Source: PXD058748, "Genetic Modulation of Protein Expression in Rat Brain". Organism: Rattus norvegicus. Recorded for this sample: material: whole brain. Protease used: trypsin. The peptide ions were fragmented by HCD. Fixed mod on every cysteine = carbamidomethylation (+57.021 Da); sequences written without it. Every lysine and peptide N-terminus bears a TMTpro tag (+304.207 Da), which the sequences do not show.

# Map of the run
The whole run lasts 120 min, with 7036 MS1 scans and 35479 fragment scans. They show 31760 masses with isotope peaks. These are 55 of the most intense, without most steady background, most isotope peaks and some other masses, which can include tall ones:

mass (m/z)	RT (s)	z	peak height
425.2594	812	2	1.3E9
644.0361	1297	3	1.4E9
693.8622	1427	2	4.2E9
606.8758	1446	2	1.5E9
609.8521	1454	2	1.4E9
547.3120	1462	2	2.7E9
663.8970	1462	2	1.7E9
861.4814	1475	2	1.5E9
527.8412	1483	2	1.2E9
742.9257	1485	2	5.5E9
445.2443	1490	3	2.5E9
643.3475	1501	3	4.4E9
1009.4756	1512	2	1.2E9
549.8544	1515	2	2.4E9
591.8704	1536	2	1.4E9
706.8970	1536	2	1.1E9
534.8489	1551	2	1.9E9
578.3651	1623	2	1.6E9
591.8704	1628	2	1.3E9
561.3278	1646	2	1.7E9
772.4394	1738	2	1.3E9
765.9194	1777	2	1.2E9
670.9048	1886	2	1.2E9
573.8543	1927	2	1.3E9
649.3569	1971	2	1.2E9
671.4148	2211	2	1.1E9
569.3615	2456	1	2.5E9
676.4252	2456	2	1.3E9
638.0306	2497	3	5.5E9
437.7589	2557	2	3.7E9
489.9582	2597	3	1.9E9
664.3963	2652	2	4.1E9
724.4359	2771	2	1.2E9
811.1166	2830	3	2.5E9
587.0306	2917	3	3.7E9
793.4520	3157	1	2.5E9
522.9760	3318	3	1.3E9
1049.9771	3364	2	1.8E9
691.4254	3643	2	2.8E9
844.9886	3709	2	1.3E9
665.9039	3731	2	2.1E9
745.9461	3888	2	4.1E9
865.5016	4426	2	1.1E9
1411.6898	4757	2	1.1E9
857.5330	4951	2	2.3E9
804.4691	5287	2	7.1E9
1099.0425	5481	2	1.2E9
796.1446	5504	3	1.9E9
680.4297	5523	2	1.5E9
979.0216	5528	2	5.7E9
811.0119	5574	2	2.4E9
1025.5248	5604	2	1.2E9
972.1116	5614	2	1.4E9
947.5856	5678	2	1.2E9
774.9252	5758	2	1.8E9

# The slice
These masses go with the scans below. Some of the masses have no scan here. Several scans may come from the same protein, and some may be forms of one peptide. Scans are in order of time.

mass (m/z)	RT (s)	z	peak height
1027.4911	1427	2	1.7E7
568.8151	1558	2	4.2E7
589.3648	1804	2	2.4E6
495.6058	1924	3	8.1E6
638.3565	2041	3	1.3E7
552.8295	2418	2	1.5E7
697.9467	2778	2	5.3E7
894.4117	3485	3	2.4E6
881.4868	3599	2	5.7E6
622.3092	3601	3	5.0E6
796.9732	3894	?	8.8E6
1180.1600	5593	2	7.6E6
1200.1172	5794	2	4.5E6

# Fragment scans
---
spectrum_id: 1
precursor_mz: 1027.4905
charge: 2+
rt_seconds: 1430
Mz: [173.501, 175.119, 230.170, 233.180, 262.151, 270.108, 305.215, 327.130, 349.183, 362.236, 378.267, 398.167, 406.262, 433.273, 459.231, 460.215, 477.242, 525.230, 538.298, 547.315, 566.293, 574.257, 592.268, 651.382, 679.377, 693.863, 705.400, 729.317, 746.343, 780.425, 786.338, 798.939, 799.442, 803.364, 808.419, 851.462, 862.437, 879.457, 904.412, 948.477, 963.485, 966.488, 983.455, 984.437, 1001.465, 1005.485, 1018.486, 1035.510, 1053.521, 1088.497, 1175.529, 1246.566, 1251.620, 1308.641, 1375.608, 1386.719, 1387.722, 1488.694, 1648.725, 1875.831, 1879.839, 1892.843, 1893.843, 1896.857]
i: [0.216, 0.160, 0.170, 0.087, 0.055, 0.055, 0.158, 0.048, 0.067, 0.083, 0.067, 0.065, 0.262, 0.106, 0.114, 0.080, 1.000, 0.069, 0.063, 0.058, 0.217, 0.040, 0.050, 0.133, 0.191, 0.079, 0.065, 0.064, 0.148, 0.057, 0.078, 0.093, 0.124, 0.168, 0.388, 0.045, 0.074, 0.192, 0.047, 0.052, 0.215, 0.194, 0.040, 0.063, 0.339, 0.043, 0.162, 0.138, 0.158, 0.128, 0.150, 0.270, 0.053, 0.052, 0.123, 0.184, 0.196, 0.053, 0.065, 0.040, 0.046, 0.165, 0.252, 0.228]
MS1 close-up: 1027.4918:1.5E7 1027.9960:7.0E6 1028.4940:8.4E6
Ions assigned:
175.12 y1+
262.15 y2+
349.18 y3+
477.24 y4+
592.27 y5+
746.34 y7+
803.36 y8+
904.41 y9+
1001.47 y10+
1088.50 y11+
1175.53 y12+
1246.57 y13+
1375.61 y14+
1488.69 y15+
1648.73 y16+
406.26 b1+
566.29 b2+
679.38 b3+
808.42 b4+
879.46 b5+
966.49 b6+
1053.52 b7+
1251.62 b9+
1308.64 b10+
459.23 y4-H2O+
460.22 y4-NH3+
574.26 y5-H2O+
729.32 y7-NH3+
786.34 y8-NH3+
983.46 y10-H2O+
984.44 y10-NH3+
948.48 b6-H2O+
1035.51 b7-H2O+
378.27 a1+
538.30 a2+
651.38 a3+
780.43 a4+
851.46 a5+
1018.49 precursor-H2O++
270.11 internal-PGD
327.13 internal-GPGD
398.17 internal-PGDQ
525.23 internal-PTGPGD
305.22 tag ion
Best hit: TCLEASSPTGPGDQSSR, 99%
Protein: APC membrane recruitment protein 2 (Amer2, A0A0G2JWK6)

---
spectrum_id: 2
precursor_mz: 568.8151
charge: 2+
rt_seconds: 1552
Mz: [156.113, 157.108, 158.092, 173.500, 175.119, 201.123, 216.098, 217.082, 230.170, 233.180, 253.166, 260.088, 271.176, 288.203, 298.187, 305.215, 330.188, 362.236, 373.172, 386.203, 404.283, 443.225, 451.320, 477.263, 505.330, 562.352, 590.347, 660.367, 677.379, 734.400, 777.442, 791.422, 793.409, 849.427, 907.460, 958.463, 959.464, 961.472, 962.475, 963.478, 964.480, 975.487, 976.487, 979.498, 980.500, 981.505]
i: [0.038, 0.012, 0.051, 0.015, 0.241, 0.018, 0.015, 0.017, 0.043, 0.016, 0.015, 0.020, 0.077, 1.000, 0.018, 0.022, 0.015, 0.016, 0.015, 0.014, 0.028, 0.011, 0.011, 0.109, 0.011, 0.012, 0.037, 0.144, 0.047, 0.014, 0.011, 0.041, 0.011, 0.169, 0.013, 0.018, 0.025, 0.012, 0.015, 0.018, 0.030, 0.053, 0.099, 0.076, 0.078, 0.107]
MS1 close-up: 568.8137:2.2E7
Ions assigned:
175.12 y1+
288.20 y2+
660.37 y6+
362.24 b1+
477.26 b2+
590.35 b3+
677.38 b4+
734.40 b5+
849.43 b6+
157.11 y1-H2O+
158.09 y1-NH3+
271.18 y2-NH3+
386.20 y3-NH3+
443.23 y4-NH3+
562.35 a3+
201.12 internal-LS
260.09 internal-SGD
373.17 internal-DLSG
305.22 tag ion
Best hit: GDLSGDLR, 99%
Protein: Acyl-coenzyme A thioesterase 8 (Acot8, Q8VHK0)

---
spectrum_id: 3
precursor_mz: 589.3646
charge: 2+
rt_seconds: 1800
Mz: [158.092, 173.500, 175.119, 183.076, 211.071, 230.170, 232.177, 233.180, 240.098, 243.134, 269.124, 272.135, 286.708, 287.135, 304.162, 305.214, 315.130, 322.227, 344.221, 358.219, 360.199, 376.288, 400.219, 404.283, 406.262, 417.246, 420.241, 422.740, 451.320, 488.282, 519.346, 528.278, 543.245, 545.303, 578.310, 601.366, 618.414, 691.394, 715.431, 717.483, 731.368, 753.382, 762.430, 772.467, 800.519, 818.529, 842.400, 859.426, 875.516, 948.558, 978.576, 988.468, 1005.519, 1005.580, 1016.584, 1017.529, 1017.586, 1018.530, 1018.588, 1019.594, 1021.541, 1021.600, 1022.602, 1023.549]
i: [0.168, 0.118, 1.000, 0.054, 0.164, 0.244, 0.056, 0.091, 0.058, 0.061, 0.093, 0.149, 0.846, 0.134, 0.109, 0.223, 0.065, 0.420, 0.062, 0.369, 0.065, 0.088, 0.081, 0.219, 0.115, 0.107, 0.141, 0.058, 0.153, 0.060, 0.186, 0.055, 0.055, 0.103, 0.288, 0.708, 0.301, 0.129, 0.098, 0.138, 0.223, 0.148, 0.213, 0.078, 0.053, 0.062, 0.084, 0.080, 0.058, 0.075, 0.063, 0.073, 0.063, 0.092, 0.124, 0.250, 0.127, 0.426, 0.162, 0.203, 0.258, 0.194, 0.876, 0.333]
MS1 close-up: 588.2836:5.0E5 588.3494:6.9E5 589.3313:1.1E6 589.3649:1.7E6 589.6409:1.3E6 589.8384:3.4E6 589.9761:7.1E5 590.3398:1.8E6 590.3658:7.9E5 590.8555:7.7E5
Ions assigned:
175.12 y1+
360.20 y3+
772.47 y7+
406.26 b1+
519.35 b2+
618.41 b3+
717.48 b4+
818.53 b5+
158.09 y1-NH3+
272.14 y2-NH3+
800.52 b5-H2O+
305.21 tag ion
Best hit: TLVVTANR, 99%
Protein: Immunoglobulin superfamily member 11 (Igsf11, Q5U2P2)

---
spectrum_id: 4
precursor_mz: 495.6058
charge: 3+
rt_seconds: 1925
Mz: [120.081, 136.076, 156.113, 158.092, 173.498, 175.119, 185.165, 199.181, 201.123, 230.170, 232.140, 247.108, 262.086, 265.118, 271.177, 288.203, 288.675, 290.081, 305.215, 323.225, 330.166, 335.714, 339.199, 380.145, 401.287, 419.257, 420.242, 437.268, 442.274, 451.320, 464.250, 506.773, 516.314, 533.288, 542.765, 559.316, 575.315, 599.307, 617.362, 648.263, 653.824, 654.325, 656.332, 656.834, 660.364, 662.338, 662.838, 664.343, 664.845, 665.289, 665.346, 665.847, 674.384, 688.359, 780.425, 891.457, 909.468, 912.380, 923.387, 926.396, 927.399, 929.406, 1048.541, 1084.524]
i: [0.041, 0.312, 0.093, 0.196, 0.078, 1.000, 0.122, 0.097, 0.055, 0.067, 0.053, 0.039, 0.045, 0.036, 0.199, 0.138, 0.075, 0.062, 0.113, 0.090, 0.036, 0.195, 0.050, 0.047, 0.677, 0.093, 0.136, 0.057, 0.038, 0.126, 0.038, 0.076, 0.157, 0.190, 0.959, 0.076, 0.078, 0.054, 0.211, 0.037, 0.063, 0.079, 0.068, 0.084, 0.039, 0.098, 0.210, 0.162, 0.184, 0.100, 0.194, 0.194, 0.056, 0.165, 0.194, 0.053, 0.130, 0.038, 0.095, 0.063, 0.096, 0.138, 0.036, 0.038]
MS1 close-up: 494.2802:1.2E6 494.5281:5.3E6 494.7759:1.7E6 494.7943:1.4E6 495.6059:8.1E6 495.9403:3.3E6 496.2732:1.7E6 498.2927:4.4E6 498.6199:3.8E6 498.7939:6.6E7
Ions assigned:
175.12 y1+
288.20 y2+
401.29 y3+
516.31 y4+
617.36 y5+
780.43 y6+
909.47 y7+
533.29 y8++
420.24 b1+
288.68 b2++
1084.52 b6+
542.77 b6++
599.31 b7++
158.09 y1-NH3+
271.18 y2-NH3+
891.46 y7-H2O+
1048.54 y8-NH3+
559.32 b2-NH3+
688.36 b3-NH3+
247.11 internal-YT-H2O
265.12 internal-YT
330.17 internal-TDI
380.15 internal-YTD
136.08 Y immonium
305.22 tag ion
Best hit: DREYTDIIR, 99%
Protein: Cell division cycle 34, ubiqiutin conjugating enzyme (Cdc34, D4A453)

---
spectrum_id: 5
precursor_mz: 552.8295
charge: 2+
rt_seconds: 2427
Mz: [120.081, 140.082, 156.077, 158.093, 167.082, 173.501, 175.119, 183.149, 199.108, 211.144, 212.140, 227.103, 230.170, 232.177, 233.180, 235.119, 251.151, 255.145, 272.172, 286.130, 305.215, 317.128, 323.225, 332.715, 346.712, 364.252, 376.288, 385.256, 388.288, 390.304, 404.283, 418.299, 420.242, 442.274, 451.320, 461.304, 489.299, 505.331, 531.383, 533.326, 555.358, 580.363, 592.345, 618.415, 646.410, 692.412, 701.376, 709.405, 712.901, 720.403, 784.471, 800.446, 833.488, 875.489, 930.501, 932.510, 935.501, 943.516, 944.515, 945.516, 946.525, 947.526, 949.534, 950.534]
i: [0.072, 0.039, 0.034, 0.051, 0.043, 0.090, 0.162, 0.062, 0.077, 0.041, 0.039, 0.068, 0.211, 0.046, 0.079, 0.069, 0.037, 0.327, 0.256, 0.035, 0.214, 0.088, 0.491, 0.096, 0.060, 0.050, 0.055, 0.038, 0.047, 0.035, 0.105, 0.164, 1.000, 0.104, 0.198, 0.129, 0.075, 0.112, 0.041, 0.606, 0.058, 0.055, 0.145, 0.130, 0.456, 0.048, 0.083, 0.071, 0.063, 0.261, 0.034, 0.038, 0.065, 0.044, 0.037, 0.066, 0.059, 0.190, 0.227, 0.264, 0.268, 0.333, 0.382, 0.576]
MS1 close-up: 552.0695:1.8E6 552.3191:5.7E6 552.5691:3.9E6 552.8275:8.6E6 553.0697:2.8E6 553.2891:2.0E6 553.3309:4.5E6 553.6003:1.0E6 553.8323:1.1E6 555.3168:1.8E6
Ions assigned:
175.12 y1+
272.17 y2+
385.26 y3+
701.38 y6+
404.28 b1+
461.30 b2+
592.35 b3+
720.40 b4+
833.49 b5+
158.09 y1-NH3+
255.15 y2-NH3+
376.29 a1+
692.41 a4+
305.22 tag ion
Best hit: VGMQIPR, 99%
Protein: NADH-ubiquinone oxidoreductase 75 kDa subunit, mitochondrial (Ndufs1, Q66HF1)

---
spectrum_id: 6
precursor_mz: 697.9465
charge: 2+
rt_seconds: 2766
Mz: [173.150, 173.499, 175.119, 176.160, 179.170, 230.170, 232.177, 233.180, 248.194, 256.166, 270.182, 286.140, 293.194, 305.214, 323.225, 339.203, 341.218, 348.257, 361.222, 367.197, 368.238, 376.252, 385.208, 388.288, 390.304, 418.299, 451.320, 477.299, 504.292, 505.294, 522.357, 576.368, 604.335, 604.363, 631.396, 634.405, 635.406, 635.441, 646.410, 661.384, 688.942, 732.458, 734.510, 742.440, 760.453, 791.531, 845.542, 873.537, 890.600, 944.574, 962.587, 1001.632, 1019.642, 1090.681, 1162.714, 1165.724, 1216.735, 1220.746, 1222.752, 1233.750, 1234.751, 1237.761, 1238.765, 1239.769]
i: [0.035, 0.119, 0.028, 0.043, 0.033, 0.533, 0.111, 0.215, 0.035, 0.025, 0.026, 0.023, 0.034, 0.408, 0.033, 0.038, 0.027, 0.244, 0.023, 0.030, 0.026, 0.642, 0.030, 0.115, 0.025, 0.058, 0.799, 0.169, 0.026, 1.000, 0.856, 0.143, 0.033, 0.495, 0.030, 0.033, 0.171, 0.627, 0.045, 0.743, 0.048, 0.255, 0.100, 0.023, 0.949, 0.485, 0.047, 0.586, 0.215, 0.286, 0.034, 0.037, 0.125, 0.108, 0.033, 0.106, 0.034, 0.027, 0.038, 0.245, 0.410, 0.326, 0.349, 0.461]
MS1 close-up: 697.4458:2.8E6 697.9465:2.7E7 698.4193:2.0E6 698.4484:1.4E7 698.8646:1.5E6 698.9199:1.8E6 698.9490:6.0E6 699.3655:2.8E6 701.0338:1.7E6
Ions assigned:
451.32 y1+
522.36 y2+
635.44 y3+
734.51 y4+
791.53 y5+
890.60 y6+
1019.64 y7+
376.25 b1+
505.29 b2+
604.36 b3+
661.38 b4+
760.45 b5+
873.54 b6+
944.57 b7+
1001.63 y7-H2O+
742.44 b5-H2O+
348.26 a1+
477.30 a2+
576.37 a3+
732.46 a5+
845.54 a6+
688.94 precursor-H2O++
256.17 internal-VGV
270.18 internal-GVI
286.14 internal-EVG
341.22 internal-GVIA
385.21 internal-EVGV
305.21 tag ion
Best hit: AEVGVIAK, 99%
Protein: AP-3 complex subunit beta (Ap3b2, A0ABK0LE23)

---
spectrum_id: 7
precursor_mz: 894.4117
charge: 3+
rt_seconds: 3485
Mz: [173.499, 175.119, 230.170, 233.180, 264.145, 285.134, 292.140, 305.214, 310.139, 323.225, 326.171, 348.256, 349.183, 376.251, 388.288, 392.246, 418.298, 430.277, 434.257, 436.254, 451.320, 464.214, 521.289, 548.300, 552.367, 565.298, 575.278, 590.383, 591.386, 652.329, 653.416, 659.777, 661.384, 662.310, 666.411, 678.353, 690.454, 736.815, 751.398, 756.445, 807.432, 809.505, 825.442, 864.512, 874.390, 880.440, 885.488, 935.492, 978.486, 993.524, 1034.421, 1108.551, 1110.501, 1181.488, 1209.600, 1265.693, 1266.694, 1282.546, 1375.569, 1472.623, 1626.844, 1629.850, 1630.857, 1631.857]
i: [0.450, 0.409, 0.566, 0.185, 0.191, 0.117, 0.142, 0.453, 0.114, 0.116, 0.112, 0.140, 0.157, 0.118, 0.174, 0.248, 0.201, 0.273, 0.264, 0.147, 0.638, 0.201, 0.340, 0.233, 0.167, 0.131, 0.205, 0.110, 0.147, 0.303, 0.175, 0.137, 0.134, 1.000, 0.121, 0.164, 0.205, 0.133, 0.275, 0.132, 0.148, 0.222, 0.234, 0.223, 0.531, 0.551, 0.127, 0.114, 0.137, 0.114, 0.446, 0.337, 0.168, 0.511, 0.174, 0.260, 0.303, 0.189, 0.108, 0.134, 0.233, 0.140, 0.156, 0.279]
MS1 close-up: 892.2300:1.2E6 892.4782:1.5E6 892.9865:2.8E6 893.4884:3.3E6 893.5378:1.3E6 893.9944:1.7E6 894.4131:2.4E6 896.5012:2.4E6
Ions assigned:
175.12 y1+
349.18 y3+
575.28 y5+
662.31 y6+
874.39 y8+
1034.42 y9+
1181.49 y10+
659.78 y11++
1375.57 y12+
1472.62 y13+
736.82 y13++
436.25 b1+
565.30 b2+
652.33 b3+
751.40 b4+
880.44 b5+
993.52 b6+
1108.55 b7+
1209.60 b8+
292.14 internal-PGH
305.21 tag ion
Best hit: MESVELDTPGHFCPDSPESSR, 99%
Protein: Ankyrin repeat domain-containing protein 34A (Ankrd34a, Q5BJT1)

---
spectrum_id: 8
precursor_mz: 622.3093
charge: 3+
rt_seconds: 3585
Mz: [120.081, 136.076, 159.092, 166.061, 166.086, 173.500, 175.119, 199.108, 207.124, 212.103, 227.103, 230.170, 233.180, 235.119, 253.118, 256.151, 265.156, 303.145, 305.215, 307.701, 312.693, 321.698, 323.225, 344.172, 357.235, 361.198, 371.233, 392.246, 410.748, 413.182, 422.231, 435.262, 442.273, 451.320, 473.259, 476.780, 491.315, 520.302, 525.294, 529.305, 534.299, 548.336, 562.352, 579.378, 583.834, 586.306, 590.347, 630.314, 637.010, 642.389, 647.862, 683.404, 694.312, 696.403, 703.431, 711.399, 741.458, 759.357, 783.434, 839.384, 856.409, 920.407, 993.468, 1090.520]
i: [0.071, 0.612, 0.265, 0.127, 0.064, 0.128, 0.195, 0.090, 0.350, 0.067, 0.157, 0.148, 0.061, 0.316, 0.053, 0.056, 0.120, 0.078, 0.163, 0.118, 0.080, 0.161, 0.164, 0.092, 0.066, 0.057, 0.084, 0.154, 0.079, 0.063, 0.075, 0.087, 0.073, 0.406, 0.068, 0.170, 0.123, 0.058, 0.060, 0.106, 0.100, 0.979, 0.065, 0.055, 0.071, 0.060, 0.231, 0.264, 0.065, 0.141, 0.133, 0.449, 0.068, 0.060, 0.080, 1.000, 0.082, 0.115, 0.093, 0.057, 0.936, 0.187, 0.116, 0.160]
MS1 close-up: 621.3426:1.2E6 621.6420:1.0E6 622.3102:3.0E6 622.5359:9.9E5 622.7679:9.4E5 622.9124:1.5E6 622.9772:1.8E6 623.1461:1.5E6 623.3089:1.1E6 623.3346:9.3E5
Ions assigned:
175.12 y1+
361.20 y2+
694.31 y4+
920.41 y6+
392.25 b1+
491.32 b2+
548.34 b3+
711.40 b4+
473.26 b6++
586.31 b8++
344.17 y2-NH3+
630.31 y4-CH4SO+
759.36 y5-CH4SO+
856.41 y6-CH4SO+
993.47 y7-CH4SO+
1090.52 y8-CH4SO+
683.40 a4+
413.18 internal-PEW
136.08 Y immonium
159.09 W immonium
305.22 tag ion
Best hit: SVGYPHPEWM[+15.9949]WR, 99%
Protein: Neuroplastin (Nptn, P97546)

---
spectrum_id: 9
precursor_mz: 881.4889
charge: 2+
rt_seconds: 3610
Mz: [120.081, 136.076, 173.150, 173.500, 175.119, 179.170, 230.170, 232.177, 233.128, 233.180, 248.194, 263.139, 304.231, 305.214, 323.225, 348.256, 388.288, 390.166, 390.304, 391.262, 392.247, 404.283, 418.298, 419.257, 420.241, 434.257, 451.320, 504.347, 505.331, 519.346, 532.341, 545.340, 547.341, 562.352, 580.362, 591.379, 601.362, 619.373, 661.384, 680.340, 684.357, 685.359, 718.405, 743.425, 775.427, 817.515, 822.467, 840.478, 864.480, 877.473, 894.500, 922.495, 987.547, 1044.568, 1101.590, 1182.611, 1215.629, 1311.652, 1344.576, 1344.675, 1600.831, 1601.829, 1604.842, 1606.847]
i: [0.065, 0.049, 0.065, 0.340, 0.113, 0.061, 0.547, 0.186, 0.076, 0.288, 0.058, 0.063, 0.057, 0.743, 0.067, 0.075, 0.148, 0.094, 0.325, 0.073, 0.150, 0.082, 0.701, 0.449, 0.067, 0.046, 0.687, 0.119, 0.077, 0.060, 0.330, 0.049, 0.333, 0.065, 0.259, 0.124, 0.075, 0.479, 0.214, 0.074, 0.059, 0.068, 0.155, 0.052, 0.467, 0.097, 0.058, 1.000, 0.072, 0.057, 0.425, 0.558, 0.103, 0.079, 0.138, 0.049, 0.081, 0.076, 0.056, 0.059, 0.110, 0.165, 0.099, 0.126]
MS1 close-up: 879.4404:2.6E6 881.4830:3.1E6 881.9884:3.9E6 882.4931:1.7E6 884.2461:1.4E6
Ions assigned:
451.32 y1+
580.36 y2+
743.43 y3+
840.48 y4+
987.55 y5+
1044.57 y6+
1101.59 y7+
1215.63 y8+
1344.68 y9+
418.30 b1+
547.34 b2+
661.38 b3+
718.41 b4+
775.43 b5+
922.50 b6+
1182.61 b8+
1311.65 b9+
562.35 y2-H2O+
822.47 y4-H2O+
390.30 a1+
519.35 a2+
894.50 a6+
390.17 internal-PYE
120.08 F immonium
136.08 Y immonium
305.21 tag ion
Best hit: LENGGFPYEK, 99%
Protein: Migration and invasion enhancer 1 (Mien1, D3ZSU7)

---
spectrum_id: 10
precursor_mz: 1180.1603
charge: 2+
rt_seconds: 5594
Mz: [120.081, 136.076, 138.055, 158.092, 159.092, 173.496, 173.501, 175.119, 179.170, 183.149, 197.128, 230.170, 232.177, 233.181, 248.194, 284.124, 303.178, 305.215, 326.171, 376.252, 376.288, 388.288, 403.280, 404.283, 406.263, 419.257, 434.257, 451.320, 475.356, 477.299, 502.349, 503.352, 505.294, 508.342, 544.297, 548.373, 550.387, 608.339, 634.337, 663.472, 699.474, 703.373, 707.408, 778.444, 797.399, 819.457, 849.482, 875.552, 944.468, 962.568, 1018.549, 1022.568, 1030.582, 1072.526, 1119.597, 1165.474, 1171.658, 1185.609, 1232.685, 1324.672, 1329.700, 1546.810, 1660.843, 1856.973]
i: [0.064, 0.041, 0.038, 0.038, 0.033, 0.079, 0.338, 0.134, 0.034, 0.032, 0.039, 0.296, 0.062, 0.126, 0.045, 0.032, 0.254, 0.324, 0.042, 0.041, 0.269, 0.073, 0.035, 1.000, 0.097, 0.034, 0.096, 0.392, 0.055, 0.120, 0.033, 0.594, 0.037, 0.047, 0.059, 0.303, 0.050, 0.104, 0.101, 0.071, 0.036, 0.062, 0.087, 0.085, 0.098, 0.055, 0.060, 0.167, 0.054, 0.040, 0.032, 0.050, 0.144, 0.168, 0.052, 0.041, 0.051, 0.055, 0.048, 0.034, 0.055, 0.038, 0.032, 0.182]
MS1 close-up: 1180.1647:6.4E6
Ions assigned:
175.12 y1+
303.18 y3+
703.37 y7+
1018.55 y10+
1119.60 y11+
1232.69 y12+
1546.81 y15+
1660.84 y16+
1856.97 y18+
404.28 b1+
503.35 b2+
699.47 b4+
158.09 y1-NH3+
608.34 y12-NH3++
376.29 a1+
475.36 a2+
1171.66 precursor-NH3++
197.13 internal-VP
305.22 tag ion
Best hit: VVPVNGQELTTTITALDAGR, 99%
Protein: Tenascin XB (Tnxb, A0A8I6AJ44)

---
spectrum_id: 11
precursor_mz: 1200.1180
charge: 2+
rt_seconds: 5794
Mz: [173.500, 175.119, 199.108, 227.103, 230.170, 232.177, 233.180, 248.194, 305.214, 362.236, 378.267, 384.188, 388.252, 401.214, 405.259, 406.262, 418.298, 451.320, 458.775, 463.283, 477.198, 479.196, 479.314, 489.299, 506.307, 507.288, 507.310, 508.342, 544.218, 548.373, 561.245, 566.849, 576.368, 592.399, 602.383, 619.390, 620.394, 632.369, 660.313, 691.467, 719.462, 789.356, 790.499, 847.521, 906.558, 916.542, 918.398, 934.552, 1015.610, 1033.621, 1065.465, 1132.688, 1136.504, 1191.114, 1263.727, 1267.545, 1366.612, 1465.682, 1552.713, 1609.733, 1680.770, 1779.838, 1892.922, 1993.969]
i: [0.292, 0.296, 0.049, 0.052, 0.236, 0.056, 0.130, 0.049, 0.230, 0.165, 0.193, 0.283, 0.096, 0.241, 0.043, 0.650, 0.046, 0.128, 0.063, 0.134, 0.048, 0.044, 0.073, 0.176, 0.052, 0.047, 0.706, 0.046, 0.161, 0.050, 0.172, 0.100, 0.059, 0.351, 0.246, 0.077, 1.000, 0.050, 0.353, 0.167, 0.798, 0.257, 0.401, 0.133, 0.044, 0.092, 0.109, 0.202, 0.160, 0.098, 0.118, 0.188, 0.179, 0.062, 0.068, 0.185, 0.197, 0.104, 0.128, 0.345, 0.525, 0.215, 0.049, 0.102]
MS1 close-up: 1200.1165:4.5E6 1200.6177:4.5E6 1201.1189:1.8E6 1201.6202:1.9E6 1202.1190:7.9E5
Ions assigned:
175.12 y1+
401.21 y3+
561.25 y4+
660.31 y5+
789.36 y6+
918.40 y7+
1065.47 y8+
1136.50 y9+
1267.55 y10+
1366.61 y11+
1465.68 y12+
1552.71 y13+
1609.73 y14+
1680.77 y15+
1779.84 y16+
1892.92 y17+
1993.97 y18+
406.26 b1+
507.31 b2+
620.39 b3+
719.46 b4+
790.50 b5+
847.52 b6+
934.55 b7+
1033.62 b8+
1132.69 b9+
1263.73 b10+
384.19 y3-NH3+
544.22 y4-NH3+
489.30 b2-H2O+
602.38 b3-H2O+
916.54 b7-H2O+
1015.61 b8-H2O+
378.27 a1+
479.31 a2+
592.40 a3+
691.47 a4+
906.56 a7+
1191.11 precursor-H2O++
199.11 internal-PE-CO
227.10 internal-PE
477.20 internal-AFEE
479.20 internal-MAFE
305.21 tag ion
Best hit: TTLVAGSVVMAFEEVCPER, 99%
Protein: AP-3 complex subunit beta (Ap3b2, A0ABK0LE23)

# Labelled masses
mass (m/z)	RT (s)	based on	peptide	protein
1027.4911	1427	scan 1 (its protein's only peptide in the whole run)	TCLEASSPTGPGDQSSR	Amer2 (rests on one peptide)
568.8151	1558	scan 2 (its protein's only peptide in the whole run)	GDLSGDLR	Acot8 (rests on one peptide)
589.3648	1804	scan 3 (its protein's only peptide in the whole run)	TLVVTANR	Igsf11 (rests on one peptide)
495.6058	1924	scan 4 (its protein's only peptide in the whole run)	DREYTDIIR	Cdc34 (rests on one peptide)
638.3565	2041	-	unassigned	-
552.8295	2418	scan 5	VGMQIPR	Ndufs1
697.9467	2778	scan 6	AEVGVIAK	Ap3b2
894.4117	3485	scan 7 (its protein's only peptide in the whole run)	MESVELDTPGHFCPDSPESSR	Ankrd34a (rests on one peptide)
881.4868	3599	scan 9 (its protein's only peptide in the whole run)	LENGGFPYEK	Mien1 (rests on one peptide)
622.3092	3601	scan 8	SVGYPHPEWM[+15.9949]WR	Nptn
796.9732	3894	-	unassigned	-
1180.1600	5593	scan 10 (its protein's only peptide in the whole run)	VVPVNGQELTTTITALDAGR	Tnxb (rests on one peptide)
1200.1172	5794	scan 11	TTLVAGSVVMAFEEVCPER	Ap3b2

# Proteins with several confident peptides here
- Scans 6 and 11: 2 peptides of AP-3 complex subunit beta (Ap3b2, A0ABK0LE23). These scans cover residues 238-256 and 378-385 of its 1125 residues.